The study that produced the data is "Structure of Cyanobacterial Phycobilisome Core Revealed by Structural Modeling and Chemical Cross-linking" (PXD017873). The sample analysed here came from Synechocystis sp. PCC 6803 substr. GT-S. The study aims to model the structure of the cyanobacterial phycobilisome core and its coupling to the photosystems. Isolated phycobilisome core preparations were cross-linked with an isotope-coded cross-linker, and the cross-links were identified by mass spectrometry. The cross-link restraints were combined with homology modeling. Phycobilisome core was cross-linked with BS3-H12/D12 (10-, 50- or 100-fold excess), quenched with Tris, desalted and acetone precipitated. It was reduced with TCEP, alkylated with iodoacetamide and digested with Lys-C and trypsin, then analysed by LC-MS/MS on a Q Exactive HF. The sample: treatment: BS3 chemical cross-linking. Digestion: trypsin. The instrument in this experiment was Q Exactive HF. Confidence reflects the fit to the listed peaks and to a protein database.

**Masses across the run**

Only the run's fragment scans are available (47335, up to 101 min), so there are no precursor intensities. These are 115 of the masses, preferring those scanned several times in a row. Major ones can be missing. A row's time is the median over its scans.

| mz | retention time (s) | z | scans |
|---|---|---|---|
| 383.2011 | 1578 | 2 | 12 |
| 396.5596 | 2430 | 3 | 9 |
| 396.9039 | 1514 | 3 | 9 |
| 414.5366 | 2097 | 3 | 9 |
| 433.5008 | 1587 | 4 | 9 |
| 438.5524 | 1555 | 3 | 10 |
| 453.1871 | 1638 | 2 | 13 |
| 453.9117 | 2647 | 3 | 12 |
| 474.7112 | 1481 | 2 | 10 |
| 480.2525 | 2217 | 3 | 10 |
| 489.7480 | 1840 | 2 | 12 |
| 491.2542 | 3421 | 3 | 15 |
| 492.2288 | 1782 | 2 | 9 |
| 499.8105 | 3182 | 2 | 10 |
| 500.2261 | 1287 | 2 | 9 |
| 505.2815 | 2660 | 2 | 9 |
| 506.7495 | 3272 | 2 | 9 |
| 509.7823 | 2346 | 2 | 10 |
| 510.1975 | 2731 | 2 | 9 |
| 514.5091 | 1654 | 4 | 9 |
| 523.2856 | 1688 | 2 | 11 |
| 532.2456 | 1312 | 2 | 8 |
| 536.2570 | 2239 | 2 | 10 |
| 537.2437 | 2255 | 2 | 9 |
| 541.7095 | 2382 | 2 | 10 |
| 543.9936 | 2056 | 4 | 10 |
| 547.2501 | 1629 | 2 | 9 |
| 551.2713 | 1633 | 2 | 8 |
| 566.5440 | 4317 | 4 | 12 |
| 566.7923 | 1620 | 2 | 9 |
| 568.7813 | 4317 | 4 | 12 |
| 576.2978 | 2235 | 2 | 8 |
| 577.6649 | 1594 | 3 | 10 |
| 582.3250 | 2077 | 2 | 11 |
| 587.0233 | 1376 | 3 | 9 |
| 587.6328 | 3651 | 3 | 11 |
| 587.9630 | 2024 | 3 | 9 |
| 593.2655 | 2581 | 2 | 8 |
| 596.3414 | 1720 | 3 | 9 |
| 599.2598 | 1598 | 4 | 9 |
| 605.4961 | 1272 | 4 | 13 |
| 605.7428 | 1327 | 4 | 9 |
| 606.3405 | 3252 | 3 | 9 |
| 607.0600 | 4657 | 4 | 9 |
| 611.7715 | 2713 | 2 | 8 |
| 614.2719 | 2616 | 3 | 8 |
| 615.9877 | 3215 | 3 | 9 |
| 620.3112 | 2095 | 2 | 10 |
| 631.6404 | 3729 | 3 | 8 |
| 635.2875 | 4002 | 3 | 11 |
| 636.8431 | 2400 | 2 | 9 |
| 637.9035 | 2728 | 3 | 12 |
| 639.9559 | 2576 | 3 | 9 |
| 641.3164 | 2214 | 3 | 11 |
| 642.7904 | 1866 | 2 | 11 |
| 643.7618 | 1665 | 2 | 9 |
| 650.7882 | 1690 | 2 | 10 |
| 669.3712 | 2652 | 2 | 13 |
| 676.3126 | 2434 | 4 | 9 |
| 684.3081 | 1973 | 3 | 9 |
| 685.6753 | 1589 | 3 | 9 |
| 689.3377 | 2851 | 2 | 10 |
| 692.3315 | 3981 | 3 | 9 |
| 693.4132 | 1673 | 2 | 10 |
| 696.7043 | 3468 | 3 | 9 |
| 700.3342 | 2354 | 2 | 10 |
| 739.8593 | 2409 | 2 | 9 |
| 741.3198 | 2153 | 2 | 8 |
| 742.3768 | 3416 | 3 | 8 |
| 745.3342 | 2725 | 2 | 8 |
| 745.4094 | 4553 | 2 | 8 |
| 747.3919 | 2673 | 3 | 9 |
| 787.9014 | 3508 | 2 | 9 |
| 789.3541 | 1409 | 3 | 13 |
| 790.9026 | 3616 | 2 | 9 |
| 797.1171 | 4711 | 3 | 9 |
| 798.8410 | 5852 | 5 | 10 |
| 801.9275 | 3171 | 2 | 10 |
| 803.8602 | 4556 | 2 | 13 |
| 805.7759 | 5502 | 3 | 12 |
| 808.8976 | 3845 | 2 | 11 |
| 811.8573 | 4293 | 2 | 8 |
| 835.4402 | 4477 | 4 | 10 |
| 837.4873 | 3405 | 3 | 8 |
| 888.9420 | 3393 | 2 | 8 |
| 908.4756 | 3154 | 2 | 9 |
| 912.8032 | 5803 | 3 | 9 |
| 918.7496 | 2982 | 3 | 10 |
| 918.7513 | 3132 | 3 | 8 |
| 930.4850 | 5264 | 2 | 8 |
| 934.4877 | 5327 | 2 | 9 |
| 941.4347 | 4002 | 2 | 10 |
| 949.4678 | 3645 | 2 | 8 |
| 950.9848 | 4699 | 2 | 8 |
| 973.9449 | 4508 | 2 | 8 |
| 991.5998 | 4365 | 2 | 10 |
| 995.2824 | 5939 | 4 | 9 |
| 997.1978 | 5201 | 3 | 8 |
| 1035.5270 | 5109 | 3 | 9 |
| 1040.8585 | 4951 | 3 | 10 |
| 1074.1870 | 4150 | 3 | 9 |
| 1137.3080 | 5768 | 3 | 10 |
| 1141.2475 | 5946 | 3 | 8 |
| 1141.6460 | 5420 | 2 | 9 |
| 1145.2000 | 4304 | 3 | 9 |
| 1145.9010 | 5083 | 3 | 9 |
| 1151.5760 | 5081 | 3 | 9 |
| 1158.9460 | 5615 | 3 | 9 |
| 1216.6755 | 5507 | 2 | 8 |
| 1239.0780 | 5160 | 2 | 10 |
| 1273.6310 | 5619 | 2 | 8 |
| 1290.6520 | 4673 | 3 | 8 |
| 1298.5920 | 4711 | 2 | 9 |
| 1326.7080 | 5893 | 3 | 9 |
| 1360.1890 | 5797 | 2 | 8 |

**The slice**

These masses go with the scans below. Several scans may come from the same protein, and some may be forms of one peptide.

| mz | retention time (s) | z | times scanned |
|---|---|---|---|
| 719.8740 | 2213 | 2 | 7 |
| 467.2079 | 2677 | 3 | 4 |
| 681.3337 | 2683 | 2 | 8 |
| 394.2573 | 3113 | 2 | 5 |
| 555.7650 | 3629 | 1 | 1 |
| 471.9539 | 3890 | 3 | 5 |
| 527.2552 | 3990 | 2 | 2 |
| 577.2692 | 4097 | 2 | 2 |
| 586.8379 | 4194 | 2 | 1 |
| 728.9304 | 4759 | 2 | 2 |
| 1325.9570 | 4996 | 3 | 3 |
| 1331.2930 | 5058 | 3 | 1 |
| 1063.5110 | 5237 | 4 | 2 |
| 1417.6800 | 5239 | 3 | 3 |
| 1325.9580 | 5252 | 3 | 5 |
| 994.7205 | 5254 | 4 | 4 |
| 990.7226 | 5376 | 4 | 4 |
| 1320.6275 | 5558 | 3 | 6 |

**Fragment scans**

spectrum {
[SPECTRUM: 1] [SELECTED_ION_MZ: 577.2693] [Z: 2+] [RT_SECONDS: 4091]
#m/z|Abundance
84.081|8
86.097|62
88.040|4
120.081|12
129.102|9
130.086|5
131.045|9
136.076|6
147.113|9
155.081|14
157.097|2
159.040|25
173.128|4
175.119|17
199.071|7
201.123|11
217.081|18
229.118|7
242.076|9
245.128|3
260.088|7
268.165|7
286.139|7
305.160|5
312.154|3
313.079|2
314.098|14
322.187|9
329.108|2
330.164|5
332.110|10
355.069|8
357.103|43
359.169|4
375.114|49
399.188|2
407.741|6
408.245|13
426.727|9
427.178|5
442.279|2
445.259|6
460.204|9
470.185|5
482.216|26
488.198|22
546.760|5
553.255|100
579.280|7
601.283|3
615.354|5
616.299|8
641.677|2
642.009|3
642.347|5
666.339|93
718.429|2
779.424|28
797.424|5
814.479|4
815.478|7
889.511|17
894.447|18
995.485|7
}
Peak annotations: 175.119 y1, 322.187 y2, 482.216 y3, 553.255 y4, 666.339 y5, 779.424 y6, 894.447 y7, 159.040 b1, 260.088 b2, 375.114 b3, 488.198 b4, 601.283 b5, 305.160 y2-NH3, 242.076 b2-H2O, 357.103 b3-H2O, 470.185 b4-H2O, 131.045 a1, 460.204 a4, 199.071 internal TD-H2O, 201.123 internal DL-CO, 217.081 internal TD, 229.118 internal DL, 312.154 internal TDL-H2O, 330.164 internal TDL, 86.097 imm L/I, 88.040 imm D, 120.081 imm F
Interpretation: (carb)-DTDLLAC(cam)FR
Confidence: 90%

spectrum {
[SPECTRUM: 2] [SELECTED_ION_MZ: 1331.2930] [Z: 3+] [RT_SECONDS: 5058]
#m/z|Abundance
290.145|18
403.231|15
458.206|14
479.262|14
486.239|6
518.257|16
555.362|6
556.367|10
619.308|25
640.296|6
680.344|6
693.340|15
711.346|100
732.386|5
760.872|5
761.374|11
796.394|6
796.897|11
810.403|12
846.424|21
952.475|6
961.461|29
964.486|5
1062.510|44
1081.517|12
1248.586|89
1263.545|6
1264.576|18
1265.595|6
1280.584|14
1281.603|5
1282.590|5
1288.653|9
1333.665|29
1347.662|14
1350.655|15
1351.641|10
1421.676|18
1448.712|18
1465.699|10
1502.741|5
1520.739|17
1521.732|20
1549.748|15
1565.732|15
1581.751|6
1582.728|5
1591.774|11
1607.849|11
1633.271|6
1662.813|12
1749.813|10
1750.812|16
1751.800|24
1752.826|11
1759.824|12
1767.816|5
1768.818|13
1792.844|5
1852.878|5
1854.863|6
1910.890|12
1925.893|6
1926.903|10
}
Peak annotations: none
Interpretation: unidentified

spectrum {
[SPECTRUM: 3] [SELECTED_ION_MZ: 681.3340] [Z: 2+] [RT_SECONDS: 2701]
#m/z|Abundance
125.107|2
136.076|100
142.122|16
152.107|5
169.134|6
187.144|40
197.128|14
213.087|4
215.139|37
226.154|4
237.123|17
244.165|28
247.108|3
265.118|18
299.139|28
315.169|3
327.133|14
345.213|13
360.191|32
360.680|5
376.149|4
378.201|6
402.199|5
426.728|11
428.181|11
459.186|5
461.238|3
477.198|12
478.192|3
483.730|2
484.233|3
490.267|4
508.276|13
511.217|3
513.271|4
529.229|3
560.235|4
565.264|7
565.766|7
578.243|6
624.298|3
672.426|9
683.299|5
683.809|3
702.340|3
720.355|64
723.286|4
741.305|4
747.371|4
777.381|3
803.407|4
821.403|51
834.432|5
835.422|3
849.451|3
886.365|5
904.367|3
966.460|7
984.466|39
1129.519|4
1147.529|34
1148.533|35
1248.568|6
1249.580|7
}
Peak annotations: 244.165 y2, 345.213 y3, 508.276 y4, 720.355 y6, 360.680 y6(2+), 821.403 y7, 984.466 y8, 1147.529 y9, 1248.568 y10, 215.139 b2, 378.201 b3, 226.154 y2-H2O, 490.267 y4-H2O, 702.340 y6-H2O, 402.199 y7-H2O(2+), 966.460 y8-H2O, 483.730 y8-H2O(2+), 1129.519 y9-H2O, 565.264 y9-H2O(2+), 197.128 b2-H2O, 360.191 b3-H2O, 624.298 b5-H2O, 187.144 a2, 213.087 internal PD, 237.123 internal TY-CO, 247.108 internal TY-H2O, 265.118 internal TY, 299.139 internal YY-CO, 327.133 internal YY, 376.149 internal PDY, 428.181 internal TYY, 477.198 internal YTPD, 529.229 internal TYYT, 136.076 imm Y, 484.233 y8-H2O(2+) 13C, 565.766 y9-H2O(2+) 13C, 1148.533 y9 13C, 1249.580 y10 13C
Interpretation: LTYYTPDYTPK
Confidence: 99%

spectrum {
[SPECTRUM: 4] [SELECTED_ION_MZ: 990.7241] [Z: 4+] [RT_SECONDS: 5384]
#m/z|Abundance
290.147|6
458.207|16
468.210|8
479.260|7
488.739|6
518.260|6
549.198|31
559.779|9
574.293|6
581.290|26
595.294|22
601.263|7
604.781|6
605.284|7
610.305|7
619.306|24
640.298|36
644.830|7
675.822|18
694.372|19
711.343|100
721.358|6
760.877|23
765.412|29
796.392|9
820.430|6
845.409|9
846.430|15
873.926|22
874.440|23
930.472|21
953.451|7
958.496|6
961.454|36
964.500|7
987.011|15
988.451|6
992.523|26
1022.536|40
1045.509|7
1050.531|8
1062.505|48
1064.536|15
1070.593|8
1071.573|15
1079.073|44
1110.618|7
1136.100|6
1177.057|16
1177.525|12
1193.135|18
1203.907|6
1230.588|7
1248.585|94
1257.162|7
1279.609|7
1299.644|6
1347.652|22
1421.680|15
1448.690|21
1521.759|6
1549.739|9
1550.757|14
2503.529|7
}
Peak annotations: 290.147 y2, 518.260 y4, 619.306 y5, 846.430 y7, 961.454 y8, 1062.505 y9, 1248.585 y10, 1347.652 y11, 1448.690 y12, 1549.739 y13, 458.207 b4, 711.343 b7, 1279.609 b13, 1421.680 b15, 1230.588 y10-H2O, 479.260 internal PQPGV
Interpretation: MTPQPGVPAEEAAAAVAAESSTGTWTTVWTDNLTDLDR
Confidence: 90%

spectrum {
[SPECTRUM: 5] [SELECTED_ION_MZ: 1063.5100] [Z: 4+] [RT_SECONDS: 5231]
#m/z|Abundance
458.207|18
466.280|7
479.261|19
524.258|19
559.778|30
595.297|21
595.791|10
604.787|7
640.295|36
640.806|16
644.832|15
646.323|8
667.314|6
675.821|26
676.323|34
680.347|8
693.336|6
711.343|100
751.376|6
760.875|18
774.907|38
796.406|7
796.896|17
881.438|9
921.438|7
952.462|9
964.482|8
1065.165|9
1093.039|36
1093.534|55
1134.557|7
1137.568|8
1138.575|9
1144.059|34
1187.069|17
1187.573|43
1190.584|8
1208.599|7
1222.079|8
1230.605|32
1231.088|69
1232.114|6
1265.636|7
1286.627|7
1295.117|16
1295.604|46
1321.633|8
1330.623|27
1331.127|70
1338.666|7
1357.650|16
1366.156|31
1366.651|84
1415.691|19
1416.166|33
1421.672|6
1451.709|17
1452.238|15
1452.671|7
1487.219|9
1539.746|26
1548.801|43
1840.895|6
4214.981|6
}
Compared with scan 4, this peptide measures about 291.14 Da heavier. Recurring here: scan 4's b4, b7 and b15. Shifted by that mass: that scan's y7 to 1137.568 (y9 here), y10 to 1539.746 (y12 here), y13 to 1840.895 (y15 here).
Peak annotations: 466.280 y3, 1137.568 y9, 1539.746 y12, 1840.895 y15, 676.323 y16(3+), 1093.039 y18(2+), 1187.069 y20(2+), 1230.605 y21(2+), 1295.117 y22(2+), 1330.623 y23(2+), 1366.156 y24(2+), 1415.691 y25(2+), 458.207 b4, 711.343 b7, 1421.672 b15, 1134.557 y19-H2O(2+), 1222.079 y21-NH3(2+), 1321.633 y23-H2O(2+), 1357.650 y24-NH3(2+), 693.336 b7-H2O, 479.261 internal PQPGV, 1093.534 y18(2+) 13C, 1138.575 y9 13C, 1187.573 y20(2+) 13C, 1331.127 y23(2+) 13C, 1366.651 y24(2+) 13C
Interpretation: MTPQPGVPAEEAAAAVAAESSTGTWTTVWTDNLTDLDRYK
Confidence: 90%

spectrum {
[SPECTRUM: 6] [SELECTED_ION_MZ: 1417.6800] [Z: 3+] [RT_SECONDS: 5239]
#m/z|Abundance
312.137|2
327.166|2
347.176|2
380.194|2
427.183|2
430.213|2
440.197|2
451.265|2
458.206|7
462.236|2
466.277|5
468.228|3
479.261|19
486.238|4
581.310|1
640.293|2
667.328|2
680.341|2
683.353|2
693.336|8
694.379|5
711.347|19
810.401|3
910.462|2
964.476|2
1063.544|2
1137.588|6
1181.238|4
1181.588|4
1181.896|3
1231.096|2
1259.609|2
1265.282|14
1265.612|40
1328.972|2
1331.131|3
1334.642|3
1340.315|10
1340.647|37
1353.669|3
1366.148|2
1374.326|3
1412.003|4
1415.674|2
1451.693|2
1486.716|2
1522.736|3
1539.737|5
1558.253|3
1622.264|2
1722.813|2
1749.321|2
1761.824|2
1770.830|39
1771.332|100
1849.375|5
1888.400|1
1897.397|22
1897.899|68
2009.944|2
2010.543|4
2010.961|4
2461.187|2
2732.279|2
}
Same neutral mass as scan 5, at another charge and at about the same time. The peaks in common include scan 5's b4, b7, y3, y9, y12, y24(2+) and y25(2+).
Peak annotations: 466.277 y3, 581.310 y4, 694.379 y5, 910.462 y7, 1137.588 y9, 1353.669 y11, 1539.737 y12, 1366.148 y24(2+), 1415.674 y25(2+), 1486.716 y27(2+), 1622.264 y30(2+), 1770.830 y33(2+), 1897.397 y36(2+), 2009.944 y38(2+), 1340.315 y38(3+), 458.206 b4, 711.347 b7, 1522.736 y12-NH3, 1722.813 y14-NH3, 1761.824 y33-H2O(2+), 1888.400 y36-H2O(2+), 312.137 b3-H2O, 440.197 b4-H2O, 693.336 b7-H2O, 430.213 a4, 683.353 a7, 1412.003 precursor-NH3(3+), 327.166 internal TPQ, 380.194 internal PQPG, 427.183 internal PAEE, 479.261 internal PQPGV, 1340.647 y38(3+) 13C, 1771.332 y33(2+) 13C, 1897.899 y36(2+) 13C
Interpretation: MTPQPGVPAEEAAAAVAAESSTGTWTTVWTDNLTDLDRYK
Confidence: 90%

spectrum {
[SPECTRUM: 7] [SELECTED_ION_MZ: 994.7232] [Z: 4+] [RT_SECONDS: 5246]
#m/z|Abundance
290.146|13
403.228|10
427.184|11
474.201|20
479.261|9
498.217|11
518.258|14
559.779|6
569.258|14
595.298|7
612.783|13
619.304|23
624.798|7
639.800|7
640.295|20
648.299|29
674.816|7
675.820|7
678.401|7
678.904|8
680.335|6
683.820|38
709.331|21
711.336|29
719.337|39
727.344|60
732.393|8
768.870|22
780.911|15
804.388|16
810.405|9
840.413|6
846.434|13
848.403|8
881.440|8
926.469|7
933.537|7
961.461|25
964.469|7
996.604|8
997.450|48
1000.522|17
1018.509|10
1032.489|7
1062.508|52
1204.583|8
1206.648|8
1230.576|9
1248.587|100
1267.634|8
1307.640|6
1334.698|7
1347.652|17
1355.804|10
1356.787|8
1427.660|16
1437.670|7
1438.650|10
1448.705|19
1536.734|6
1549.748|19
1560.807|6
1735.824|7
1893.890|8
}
Relative to scan 4, the neutral mass is about 16.00 Da heavier. The peaks in common include scan 4's y5, y7, y8, y9, y10, y11, y12 and y13. Moved by the same mass: scan 4's b4 to 474.201, b7 to 727.344, b15 to 1437.670.
Peak annotations: 290.146 y2, 403.228 y3, 518.258 y4, 619.304 y5, 732.393 y6, 846.434 y7, 961.461 y8, 1062.508 y9, 1248.587 y10, 624.798 y10(2+), 1347.652 y11, 1448.705 y12, 1549.748 y13, 1735.824 y14, 1893.890 y16, 474.201 b4, 727.344 b7, 1437.670 b15, 1536.734 b16, 1230.576 y10-H2O, 1032.489 y18-H2O(2+), 709.331 b7-H2O, 427.184 internal PAEE, 479.261 internal PQPGV, 498.217 internal PAEEA, 569.258 internal PAEEAA
Interpretation: M(ox)TPQPGVPAEEAAAAVAAESSTGTWTTVWTDNLTDLDR
Confidence: 90%

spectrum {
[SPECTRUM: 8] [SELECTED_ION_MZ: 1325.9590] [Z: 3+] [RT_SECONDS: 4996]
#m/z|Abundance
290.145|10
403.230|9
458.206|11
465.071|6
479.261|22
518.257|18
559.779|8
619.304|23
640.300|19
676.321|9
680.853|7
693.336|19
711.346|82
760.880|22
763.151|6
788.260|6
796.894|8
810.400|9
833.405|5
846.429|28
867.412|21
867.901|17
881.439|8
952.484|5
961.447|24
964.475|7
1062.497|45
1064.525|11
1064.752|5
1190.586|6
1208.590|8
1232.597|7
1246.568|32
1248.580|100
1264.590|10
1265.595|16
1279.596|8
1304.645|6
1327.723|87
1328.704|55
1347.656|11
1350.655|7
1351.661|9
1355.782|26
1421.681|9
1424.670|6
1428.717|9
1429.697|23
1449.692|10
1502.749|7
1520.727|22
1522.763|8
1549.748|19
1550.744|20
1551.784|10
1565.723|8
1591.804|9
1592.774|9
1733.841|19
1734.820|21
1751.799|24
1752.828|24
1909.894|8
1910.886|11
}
Same neutral mass as scan 7, in a different charge state, but 4 min earlier. A modification may sit on another residue here, which would move the fragments between the two sites. Shared peaks include that scan's y4, y5, y7, y8, y9, y10, y11 and y13.
Peak annotations: 290.145 y2, 403.230 y3, 518.257 y4, 619.304 y5, 846.429 y7, 961.447 y8, 1062.497 y9, 1248.580 y10, 1347.656 y11, 1549.748 y13, 1751.799 y14, 1909.894 y16, 458.206 b4, 711.346 b7, 1279.596 b13, 1350.655 b14, 1421.681 b15, 1520.727 b16, 1591.804 b17, 1733.841 y14-H2O, 1734.820 y14-NH3, 867.412 y14-H2O(2+), 867.901 y14-NH3(2+), 693.336 b7-H2O, 1502.749 b16-H2O, 479.261 internal PQPGV, 1351.661 b14 13C, 1550.744 y13 13C, 1910.886 y16 13C
Interpretation: MTPQPGVPAEEAAAAVAAESSTGTW(ox)TTVWTDNLTDLDR
Confidence: 75%
Close rivals: another sequence or form (25%)

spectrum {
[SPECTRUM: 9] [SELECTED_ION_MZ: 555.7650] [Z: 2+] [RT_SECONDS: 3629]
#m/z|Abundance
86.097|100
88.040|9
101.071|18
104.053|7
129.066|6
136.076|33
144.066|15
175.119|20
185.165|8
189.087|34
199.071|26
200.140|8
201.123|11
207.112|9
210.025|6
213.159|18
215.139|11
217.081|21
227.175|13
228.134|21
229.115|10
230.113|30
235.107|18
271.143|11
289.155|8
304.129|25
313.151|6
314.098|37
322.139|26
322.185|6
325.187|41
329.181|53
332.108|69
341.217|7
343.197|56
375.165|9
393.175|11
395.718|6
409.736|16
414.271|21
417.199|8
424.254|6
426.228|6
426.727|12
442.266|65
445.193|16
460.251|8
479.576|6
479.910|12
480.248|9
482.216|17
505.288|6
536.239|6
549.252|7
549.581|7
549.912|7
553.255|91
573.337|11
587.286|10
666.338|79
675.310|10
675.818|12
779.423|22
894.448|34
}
Compared with scan 1, this peptide measures about 43.01 Da lighter. Shared peaks include scan 1's y1, y2, y3, y4, y5, y6 and y7. Shifted by that mass: that scan's b2 to 217.081, b3 to 332.108, b4 to 445.193.
Peak annotations: 175.119 y1, 322.185 y2, 482.216 y3, 553.255 y4, 666.338 y5, 779.423 y6, 894.448 y7, 217.081 b2, 332.108 b3, 445.193 b4, 199.071 b2-H2O, 314.098 b3-H2O, 88.040 a1, 189.087 a2, 417.199 a4, 227.175 internal LL, 86.097 imm L/I
Interpretation: DTDLLAC(cam)FR
Confidence: 99%

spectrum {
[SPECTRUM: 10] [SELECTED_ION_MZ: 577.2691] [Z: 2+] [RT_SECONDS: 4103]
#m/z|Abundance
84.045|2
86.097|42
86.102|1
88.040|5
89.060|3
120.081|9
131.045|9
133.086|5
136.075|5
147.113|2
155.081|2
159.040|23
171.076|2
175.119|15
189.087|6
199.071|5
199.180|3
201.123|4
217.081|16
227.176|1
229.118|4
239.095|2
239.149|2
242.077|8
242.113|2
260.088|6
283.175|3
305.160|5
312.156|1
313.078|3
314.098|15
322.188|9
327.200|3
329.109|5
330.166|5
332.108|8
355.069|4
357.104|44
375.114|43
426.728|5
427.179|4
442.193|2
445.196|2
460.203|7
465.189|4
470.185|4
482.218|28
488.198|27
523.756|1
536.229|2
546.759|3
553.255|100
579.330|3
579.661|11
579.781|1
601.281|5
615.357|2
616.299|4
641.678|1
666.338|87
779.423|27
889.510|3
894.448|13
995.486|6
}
The same precursor as scan 1 and at about the same time. Recurring here: that scan's b5, y1, y2, y3, y4, y5, y6 and y7.
Peak annotations: 175.119 y1, 322.188 y2, 482.218 y3, 553.255 y4, 666.338 y5, 779.423 y6, 894.448 y7, 159.040 b1, 260.088 b2, 375.114 b3, 488.198 b4, 601.281 b5, 305.160 y2-NH3, 465.189 y3-NH3, 536.229 y4-NH3, 242.077 b2-H2O, 357.104 b3-H2O, 470.185 b4-H2O, 131.045 a1, 460.203 a4, 189.087 internal TD-CO, 199.071 internal TD-H2O, 199.180 internal LL-CO, 201.123 internal DL-CO, 217.081 internal TD, 227.176 internal LL, 229.118 internal DL, 312.156 internal TDL-H2O, 330.166 internal TDL, 86.097 imm L/I, 88.040 imm D, 120.081 imm F
Interpretation: (carb)-DTDLLAC(cam)FR
Confidence: 90%

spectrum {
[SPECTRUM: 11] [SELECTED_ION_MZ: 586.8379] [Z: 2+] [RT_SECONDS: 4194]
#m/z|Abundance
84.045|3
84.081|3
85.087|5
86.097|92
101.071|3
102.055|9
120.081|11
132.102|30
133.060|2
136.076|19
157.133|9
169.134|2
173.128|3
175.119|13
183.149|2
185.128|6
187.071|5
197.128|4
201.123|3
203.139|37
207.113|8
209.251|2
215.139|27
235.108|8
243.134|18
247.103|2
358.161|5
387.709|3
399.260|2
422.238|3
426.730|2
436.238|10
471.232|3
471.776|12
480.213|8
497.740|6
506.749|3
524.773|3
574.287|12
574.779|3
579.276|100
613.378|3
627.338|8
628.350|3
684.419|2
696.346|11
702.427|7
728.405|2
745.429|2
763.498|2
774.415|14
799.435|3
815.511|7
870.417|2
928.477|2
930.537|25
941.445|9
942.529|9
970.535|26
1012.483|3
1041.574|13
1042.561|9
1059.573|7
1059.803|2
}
Peak annotations: 132.102 y1, 203.139 y2, 399.260 y4, 702.427 y6, 815.511 y7, 930.537 y8, 1059.573 y9, 243.134 b2, 358.161 b3, 627.338 b5, 774.415 b6, 387.709 b6(2+), 436.238 b7(2+), 970.535 b8, 1041.574 b9, 185.128 y2-H2O, 1042.561 y9-NH3, 215.139 a2, 169.134 internal PV-CO, 197.128 internal PV, 84.045 imm E-H2O, 86.097 imm L/I, 102.055 imm E, 120.081 imm F
Interpretation: LEDIRFPVAL
Confidence: 99%

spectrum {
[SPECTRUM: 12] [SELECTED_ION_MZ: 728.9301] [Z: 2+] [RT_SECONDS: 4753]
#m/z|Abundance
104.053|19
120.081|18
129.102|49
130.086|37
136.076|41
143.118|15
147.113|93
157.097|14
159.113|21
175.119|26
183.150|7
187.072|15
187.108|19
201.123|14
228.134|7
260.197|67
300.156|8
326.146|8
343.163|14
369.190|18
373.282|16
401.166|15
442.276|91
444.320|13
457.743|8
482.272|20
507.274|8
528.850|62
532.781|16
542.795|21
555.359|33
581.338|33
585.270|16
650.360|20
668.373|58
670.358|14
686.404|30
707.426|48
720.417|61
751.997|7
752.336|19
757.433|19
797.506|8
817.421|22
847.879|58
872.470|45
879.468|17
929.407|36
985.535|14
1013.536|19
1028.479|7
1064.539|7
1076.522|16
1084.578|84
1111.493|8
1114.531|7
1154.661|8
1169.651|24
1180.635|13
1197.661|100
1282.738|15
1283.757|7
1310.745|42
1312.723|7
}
Peak annotations: 147.113 y1, 260.197 y2, 373.282 y3, 444.320 y4, 528.850 y9(2+), 157.097 b1, 401.166 b3, 670.358 b5, 817.421 b6, 457.743 b7(2+), 1013.536 b8, 507.274 b8(2+), 1084.578 b9, 542.795 b9(2+), 1197.661 b10, 1310.745 b11, 130.086 y1-NH3, 1180.635 b10-NH3, 129.102 a1, 720.417 precursor-NH3(2+), 120.081 imm F
Interpretation: (carb)-LEDIRFPVALIK
Confidence: 85%
Close rivals: another sequence or form (15%)

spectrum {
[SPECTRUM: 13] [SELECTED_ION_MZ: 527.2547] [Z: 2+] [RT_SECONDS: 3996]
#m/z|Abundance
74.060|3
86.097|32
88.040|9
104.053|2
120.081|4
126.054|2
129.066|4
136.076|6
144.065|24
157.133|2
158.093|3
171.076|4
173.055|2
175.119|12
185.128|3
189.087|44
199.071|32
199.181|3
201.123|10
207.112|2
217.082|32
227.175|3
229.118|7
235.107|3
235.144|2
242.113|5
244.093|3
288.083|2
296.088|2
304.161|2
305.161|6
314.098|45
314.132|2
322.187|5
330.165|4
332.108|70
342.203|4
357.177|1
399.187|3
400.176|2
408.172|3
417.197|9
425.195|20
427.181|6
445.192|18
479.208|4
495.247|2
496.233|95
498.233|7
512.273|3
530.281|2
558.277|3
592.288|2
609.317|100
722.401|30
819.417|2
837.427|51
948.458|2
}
Relative to scan 9, the neutral mass is about 57.02 Da lighter. Recurring here: scan 9's b2, b3, b4, y1 and y2. Shifted by that mass: scan 9's y3 to 425.195, y4 to 496.233, y5 to 609.317, y6 to 722.401, y7 to 837.427.
Peak annotations: 175.119 y1, 322.187 y2, 425.195 y3, 496.233 y4, 609.317 y5, 305.161 y5(2+), 722.401 y6, 837.427 y7, 217.082 b2, 332.108 b3, 445.192 b4, 558.277 b5, 158.093 y1-NH3, 408.172 y3-NH3, 479.208 y4-NH3, 592.288 y5-NH3, 819.417 y7-H2O, 199.071 b2-H2O, 314.098 b3-H2O, 427.181 b4-H2O, 88.040 a1, 189.087 a2, 417.197 a4, 530.281 a5, 157.133 internal LA-CO, 185.128 internal LA, 199.181 internal LL-CO, 201.123 internal DL-CO, 227.175 internal LL, 229.118 internal DL, 330.165 internal TDL, 342.203 internal DLL, 74.060 imm T, 86.097 imm L/I, 120.081 imm F
Interpretation: DTDLLACFR
Confidence: 99%

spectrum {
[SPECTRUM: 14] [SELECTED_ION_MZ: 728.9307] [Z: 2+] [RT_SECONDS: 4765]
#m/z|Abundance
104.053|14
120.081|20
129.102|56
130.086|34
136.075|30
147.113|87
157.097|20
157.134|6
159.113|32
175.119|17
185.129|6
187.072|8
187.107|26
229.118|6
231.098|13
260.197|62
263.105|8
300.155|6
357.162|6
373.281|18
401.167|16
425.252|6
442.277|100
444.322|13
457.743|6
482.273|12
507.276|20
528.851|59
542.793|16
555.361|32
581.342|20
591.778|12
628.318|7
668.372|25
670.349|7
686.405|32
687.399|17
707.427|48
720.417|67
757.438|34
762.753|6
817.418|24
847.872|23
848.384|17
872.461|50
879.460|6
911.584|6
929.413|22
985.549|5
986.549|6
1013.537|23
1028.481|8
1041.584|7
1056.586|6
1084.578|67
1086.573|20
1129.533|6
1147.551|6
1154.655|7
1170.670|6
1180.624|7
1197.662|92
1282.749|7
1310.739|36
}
The same precursor as scan 12 and at about the same time. Recurring here: that scan's b9(2+), b10, b11, y1, y2, y3, y4 and y9(2+).
Peak annotations: 147.113 y1, 260.197 y2, 373.281 y3, 444.322 y4, 528.851 y9(2+), 157.097 b1, 401.167 b3, 670.349 b5, 817.418 b6, 457.743 b7(2+), 1013.537 b8, 507.276 b8(2+), 1084.578 b9, 542.793 b9(2+), 1197.662 b10, 1310.739 b11, 130.086 y1-NH3, 1282.749 y11-H2O, 129.102 a1, 985.549 a8, 1056.586 a9, 720.417 precursor-NH3(2+), 157.134 internal AL-CO, 185.129 internal AL, 229.118 internal DI, 120.081 imm F, 986.549 a8 13C
Interpretation: (carb)-LEDIRFPVALIK
Confidence: 90%

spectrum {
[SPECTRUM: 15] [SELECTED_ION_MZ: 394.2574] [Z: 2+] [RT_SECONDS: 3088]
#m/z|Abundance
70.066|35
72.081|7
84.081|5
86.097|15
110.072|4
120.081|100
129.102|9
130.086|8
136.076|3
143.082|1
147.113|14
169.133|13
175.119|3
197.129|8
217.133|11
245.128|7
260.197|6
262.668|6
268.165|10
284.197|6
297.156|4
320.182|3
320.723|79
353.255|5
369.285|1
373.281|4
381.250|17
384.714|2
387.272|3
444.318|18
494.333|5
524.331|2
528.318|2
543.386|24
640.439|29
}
Compared with scan 12, this peptide measures about 669.35 Da lighter. The peaks in common include that scan's y1, y2, y3 and y4. Shifted by that mass: scan 12's b10 to 528.318 (b5 here).
Peak annotations: 147.113 y1, 260.197 y2, 373.281 y3, 444.318 y4, 543.386 y5, 640.439 y6, 320.723 y6(2+), 245.128 b2, 528.318 b5, 129.102 y1-H2O, 130.086 y1-NH3, 217.133 a2, 169.133 internal PV-CO, 197.129 internal PV, 268.165 internal PVA, 284.197 internal VAL, 381.250 internal PVAL, 494.333 internal PVALI, 70.066 imm P, 72.081 imm V, 84.081 imm K-NH3, 86.097 imm L/I, 120.081 imm F
Interpretation: FPVALIK
Confidence: 99%

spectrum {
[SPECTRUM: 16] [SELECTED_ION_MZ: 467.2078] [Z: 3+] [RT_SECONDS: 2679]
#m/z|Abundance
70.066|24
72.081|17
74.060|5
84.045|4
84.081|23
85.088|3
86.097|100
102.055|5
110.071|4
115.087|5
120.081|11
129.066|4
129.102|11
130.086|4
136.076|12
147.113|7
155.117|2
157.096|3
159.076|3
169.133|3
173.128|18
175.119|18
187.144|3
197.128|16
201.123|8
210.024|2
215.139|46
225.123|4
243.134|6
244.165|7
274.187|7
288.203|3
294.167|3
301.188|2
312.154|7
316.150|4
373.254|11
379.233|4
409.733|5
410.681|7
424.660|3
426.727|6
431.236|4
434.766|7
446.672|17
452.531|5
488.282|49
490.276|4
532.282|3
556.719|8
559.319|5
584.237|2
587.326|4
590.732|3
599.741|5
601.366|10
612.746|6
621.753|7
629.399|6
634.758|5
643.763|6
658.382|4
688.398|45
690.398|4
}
Peak annotations: none
Interpretation: unidentified

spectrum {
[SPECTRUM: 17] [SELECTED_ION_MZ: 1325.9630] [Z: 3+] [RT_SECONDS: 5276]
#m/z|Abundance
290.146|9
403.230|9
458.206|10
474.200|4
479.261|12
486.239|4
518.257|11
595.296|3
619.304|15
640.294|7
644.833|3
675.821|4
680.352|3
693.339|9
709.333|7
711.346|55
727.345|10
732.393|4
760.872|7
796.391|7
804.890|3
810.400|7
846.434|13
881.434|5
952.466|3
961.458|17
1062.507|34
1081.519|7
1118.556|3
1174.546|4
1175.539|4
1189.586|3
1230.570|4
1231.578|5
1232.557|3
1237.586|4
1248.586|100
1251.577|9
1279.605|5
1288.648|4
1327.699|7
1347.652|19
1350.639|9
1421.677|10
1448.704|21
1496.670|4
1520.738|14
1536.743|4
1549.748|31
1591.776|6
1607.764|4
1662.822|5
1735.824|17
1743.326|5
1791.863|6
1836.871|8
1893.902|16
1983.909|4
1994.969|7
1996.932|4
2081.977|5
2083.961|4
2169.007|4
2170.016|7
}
The same neutral mass as scan 7, at another charge and at about the same time. A modification may sit on another residue here, which would move the fragments between the two sites. The peaks in common include scan 7's y6, y7, y8, y9, y10, y11, y12 and y13.
Peak annotations: 290.146 y2, 403.230 y3, 518.257 y4, 619.304 y5, 732.393 y6, 846.434 y7, 961.458 y8, 1062.507 y9, 1248.586 y10, 1347.652 y11, 1448.704 y12, 1549.748 y13, 458.206 b4, 711.346 b7, 1279.605 b13, 1350.639 b14, 1421.677 b15, 1520.738 b16, 1591.776 b17, 1662.822 b18, 1791.863 b19, 1230.570 y10-H2O, 693.339 b7-H2O, 479.261 internal PQPGV, 1231.578 y10-H2O 13C
Interpretation: MTPQPGVPAEEAAAAVAAESSTGTW(ox)TTVWTDNLTDLDR
Confidence: 98%

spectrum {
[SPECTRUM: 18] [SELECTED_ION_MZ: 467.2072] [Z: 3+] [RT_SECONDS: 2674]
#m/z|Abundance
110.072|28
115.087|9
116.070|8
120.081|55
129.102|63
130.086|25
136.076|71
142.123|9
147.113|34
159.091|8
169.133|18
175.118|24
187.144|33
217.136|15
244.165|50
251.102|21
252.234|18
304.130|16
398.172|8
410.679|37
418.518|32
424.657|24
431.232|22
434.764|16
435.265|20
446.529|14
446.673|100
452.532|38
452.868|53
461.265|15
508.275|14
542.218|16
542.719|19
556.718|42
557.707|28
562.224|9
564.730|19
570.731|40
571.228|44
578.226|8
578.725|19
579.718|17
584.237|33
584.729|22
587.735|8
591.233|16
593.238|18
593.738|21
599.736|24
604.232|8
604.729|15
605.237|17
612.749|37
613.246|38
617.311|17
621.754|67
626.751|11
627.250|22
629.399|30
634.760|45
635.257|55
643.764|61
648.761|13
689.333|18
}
Peak annotations: 147.113 y1, 244.165 y2, 508.275 y4, 593.238 y9(2+), 643.764 y10(2+), 129.102 y1-H2O, 130.086 y1-NH3, 584.237 y9-H2O(2+), 584.729 y9-NH3(2+), 634.760 y10-H2O(2+), 635.257 y10-NH3(2+), 187.144 a2, 136.076 imm Y, 593.738 y9(2+) 13C
Interpretation: LTYYTPDYTPK and a calcium ion in place of two protons (+37.947 Da), position not fixed by the fragments
Confidence: 90%

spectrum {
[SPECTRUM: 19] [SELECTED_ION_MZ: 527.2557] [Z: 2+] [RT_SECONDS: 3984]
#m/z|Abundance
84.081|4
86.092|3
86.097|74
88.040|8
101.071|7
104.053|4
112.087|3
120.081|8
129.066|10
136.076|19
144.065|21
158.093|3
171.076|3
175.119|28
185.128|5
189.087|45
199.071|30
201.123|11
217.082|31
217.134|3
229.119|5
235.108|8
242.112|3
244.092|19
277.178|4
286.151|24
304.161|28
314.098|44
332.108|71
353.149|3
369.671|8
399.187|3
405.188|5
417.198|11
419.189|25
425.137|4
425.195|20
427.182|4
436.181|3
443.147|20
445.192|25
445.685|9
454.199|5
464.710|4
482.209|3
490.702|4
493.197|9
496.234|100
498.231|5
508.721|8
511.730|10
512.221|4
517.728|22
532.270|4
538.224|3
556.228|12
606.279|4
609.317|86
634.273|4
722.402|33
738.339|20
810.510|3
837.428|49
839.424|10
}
Same precursor as scan 13 and at about the same time. Shared peaks include that scan's b3, b4, y1, y3, y4, y5, y6 and y7.
Peak annotations: 175.119 y1, 425.195 y3, 496.234 y4, 609.317 y5, 722.402 y6, 837.428 y7, 217.082 b2, 332.108 b3, 445.192 b4, 158.093 y1-NH3, 199.071 b2-H2O, 314.098 b3-H2O, 427.182 b4-H2O, 88.040 a1, 189.087 a2, 417.198 a4, 185.128 internal LA, 201.123 internal DL-CO, 229.119 internal DL, 86.097 imm L/I, 112.087 imm R-NH3, 120.081 imm F
Interpretation: DTDLLACFR
Confidence: 99%

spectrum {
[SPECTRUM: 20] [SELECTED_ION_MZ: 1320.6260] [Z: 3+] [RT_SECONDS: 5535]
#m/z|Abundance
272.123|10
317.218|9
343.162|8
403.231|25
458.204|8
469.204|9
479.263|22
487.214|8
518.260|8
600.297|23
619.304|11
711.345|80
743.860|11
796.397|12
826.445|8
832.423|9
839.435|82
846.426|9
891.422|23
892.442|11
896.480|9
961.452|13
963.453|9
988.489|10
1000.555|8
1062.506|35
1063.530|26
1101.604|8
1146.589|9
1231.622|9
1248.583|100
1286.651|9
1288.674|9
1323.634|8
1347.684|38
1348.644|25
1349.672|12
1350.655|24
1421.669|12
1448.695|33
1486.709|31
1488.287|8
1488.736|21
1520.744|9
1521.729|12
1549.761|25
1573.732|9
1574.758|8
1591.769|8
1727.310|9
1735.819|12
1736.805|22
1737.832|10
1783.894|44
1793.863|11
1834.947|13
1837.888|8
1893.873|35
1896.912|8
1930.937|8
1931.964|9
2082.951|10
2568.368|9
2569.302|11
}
The same neutral mass as scan 4, at another charge, but 3 min later. Shared peaks include that scan's y4, y5, y7, y8, y9, y10, y12 and y13.
Peak annotations: 403.231 y3, 518.260 y4, 619.304 y5, 846.426 y7, 961.452 y8, 1062.506 y9, 1248.583 y10, 1448.695 y12, 1549.761 y13, 1735.819 y14, 1893.873 y16, 458.204 b4, 711.345 b7, 1350.655 b14, 1421.669 b15, 1520.744 b16, 1591.769 b17, 1574.758 b17-NH3, 272.123 internal EAA, 343.162 internal DNL, 479.263 internal PQPGV
Interpretation: MTPQPGVPAEEAAAAVAAESSTGTWTTVWTDNLTDLDR
Confidence: 90%

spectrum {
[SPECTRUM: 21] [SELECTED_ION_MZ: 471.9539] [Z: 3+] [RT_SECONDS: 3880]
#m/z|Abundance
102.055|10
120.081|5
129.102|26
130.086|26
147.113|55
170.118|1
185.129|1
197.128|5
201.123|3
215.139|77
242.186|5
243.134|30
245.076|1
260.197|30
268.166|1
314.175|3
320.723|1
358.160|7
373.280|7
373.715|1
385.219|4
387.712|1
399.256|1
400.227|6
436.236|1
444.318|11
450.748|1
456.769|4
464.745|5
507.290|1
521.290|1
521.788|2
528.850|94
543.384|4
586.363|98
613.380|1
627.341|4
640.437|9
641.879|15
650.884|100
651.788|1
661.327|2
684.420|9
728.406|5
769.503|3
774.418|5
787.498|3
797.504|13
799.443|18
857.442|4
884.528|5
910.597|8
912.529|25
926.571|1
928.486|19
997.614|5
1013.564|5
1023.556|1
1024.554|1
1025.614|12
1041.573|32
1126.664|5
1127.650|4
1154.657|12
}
Compared with scan 12, this peptide measures about 43.01 Da lighter. The peaks in common include scan 12's y1, y2, y3, y4 and y9(2+). Moved by the same mass, divided by the ion's charge: that scan's b3 to 358.160, b5 to 627.341, b6 to 774.418, b7(2+) to 436.236, b9 to 1041.573.
Peak annotations: 147.113 y1, 260.197 y2, 373.280 y3, 444.318 y4, 543.384 y5, 640.437 y6, 320.723 y6(2+), 528.850 y9(2+), 586.363 y10(2+), 650.884 y11(2+), 243.134 b2, 358.160 b3, 627.341 b5, 314.175 b5(2+), 774.418 b6, 387.712 b6(2+), 436.236 b7(2+), 1041.573 b9, 521.290 b9(2+), 1154.657 b10, 129.102 y1-H2O, 130.086 y1-NH3, 242.186 y2-H2O, 641.879 y11-H2O(2+), 1023.556 b9-H2O, 1024.554 b9-NH3, 215.139 a2, 1126.664 a10, 185.129 internal AL, 197.128 internal PV, 245.076 internal ED, 268.166 internal PVA, 385.219 internal DIR, 102.055 imm E, 120.081 imm F, 521.788 b9(2+) 13C
Interpretation: LEDIRFPVALIK
Confidence: 99%

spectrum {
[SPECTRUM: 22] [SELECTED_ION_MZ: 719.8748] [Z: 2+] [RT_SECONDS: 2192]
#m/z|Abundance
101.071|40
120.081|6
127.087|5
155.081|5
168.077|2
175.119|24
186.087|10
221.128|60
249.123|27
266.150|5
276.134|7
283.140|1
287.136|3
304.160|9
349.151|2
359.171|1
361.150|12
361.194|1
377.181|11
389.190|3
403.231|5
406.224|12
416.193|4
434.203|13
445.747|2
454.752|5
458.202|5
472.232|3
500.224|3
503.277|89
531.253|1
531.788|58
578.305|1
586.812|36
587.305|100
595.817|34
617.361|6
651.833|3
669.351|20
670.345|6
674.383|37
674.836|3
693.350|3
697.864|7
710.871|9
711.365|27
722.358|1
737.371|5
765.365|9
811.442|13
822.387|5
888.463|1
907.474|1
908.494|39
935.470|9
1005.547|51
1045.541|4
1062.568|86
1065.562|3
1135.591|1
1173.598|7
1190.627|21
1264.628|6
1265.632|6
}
Peak annotations: 175.119 y1, 304.160 y2, 403.231 y3, 617.361 y5, 674.383 y6, 811.442 y7, 406.224 y7(2+), 908.494 y8, 454.752 y8(2+), 1005.547 y9, 503.277 y9(2+), 1062.568 y10, 531.788 y10(2+), 1190.627 y11, 595.817 y11(2+), 669.351 y12(2+), 249.123 b2, 377.181 b3, 434.203 b4, 531.253 b5, 765.365 b7, 822.387 b8, 935.470 b9, 1135.591 b11, 1264.628 b12, 287.136 y2-NH3, 445.747 y8-H2O(2+), 1045.541 y10-NH3, 1173.598 y11-NH3, 586.812 y11-H2O(2+), 587.305 y11-NH3(2+), 359.171 b3-H2O, 416.193 b4-H2O, 221.128 a2, 737.371 a7, 907.474 a9, 710.871 precursor-H2O(2+), 711.365 precursor-NH3(2+), 127.087 internal GP-CO, 155.081 internal GP, 186.087 internal QG, 276.134 internal FQ, 283.140 internal QGP, 389.190 internal GPPH, 101.071 imm Q, 120.081 imm F, 1265.632 b12 13C
Interpretation: TFQGPPHGITVER
Confidence: 99%

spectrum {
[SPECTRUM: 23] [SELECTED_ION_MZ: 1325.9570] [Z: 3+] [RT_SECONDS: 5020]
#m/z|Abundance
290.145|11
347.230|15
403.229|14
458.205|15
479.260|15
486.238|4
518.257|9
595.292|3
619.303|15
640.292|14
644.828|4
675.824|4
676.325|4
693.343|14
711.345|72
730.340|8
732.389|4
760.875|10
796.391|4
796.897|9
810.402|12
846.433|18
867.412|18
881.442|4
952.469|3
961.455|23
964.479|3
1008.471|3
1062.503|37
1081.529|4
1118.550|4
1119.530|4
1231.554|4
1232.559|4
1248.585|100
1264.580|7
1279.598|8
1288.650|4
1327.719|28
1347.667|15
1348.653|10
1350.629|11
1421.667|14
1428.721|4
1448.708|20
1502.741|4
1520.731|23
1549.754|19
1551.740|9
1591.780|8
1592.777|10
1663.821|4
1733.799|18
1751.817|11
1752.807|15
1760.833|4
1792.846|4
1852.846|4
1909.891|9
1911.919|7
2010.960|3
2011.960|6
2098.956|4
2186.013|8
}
Same neutral mass as scan 7, at another charge, but 4 min earlier. A modification may sit on another residue here, which would move the fragments between the two sites. The peaks in common include scan 7's y6, y7, y8, y9, y10, y11, y12 and y13.
Peak annotations: 290.145 y2, 403.229 y3, 518.257 y4, 619.303 y5, 732.389 y6, 846.433 y7, 961.455 y8, 1062.503 y9, 1248.585 y10, 1347.667 y11, 1448.708 y12, 1549.754 y13, 1751.817 y14, 1852.846 y15, 1909.891 y16, 2010.960 y17, 458.205 b4, 711.345 b7, 1008.471 b10, 1279.598 b13, 1350.629 b14, 1421.667 b15, 1520.731 b16, 1591.780 b17, 1231.554 y10-NH3, 1733.799 y14-H2O, 867.412 y14-H2O(2+), 693.343 b7-H2O, 1502.741 b16-H2O, 479.260 internal PQPGV, 1232.559 y10-NH3 13C, 1592.777 b17 13C, 1752.807 y14 13C, 2011.960 y17 13C
Interpretation: MTPQPGVPAEEAAAAVAAESSTGTW(ox)TTVWTDNLTDLDR
Confidence: 90%

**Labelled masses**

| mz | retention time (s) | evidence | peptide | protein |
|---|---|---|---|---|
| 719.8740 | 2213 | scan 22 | TFQGPPHGITVER | cbbL |
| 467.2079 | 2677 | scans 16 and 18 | LTYYTPDYTPK + a calcium ion in place of two protons (+37.947 Da) (site open) | cbbL |
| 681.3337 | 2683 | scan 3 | LTYYTPDYTPK | cbbL |
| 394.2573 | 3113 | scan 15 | FPVALIK | cbbL |
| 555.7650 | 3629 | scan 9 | DTDLLAC(cam)FR | cbbL |
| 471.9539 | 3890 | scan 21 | LEDIRFPVALIK | cbbL |
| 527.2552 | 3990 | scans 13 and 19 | DTDLLACFR | cbbL |
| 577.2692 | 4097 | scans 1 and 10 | (carb)-DTDLLAC(cam)FR | cbbL |
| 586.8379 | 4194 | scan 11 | LEDIRFPVAL | cbbL |
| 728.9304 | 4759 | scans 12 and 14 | (carb)-LEDIRFPVALIK | cbbL |
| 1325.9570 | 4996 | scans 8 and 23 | MTPQPGVPAEEAAAAVAAESSTGTW(ox)TTVWTDNLTDLDR | cbbL |
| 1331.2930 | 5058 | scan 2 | not assigned | - |
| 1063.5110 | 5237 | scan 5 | MTPQPGVPAEEAAAAVAAESSTGTWTTVWTDNLTDLDRYK | cbbL |
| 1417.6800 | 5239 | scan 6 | MTPQPGVPAEEAAAAVAAESSTGTWTTVWTDNLTDLDRYK | cbbL |
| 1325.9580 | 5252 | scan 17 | MTPQPGVPAEEAAAAVAAESSTGTW(ox)TTVWTDNLTDLDR | cbbL |
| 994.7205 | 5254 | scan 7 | M(ox)TPQPGVPAEEAAAAVAAESSTGTWTTVWTDNLTDLDR | cbbL |
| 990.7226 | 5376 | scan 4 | MTPQPGVPAEEAAAAVAAESSTGTWTTVWTDNLTDLDR | cbbL |
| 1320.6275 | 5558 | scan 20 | MTPQPGVPAEEAAAAVAAESSTGTWTTVWTDNLTDLDR | cbbL |

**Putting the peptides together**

- Scans 1, 3, 4, 5, 6, 7, 9, 10, 11, 12, 13, 14, 15, 17, 18, 19, 20, 21, 22 and 23: 8 peptides of Ribulose bisphosphate carboxylase large chain (cbbL, P54205). These scans cover residues 17-76 and 130-154 of its 470 residues. Scan 8 may belong here too.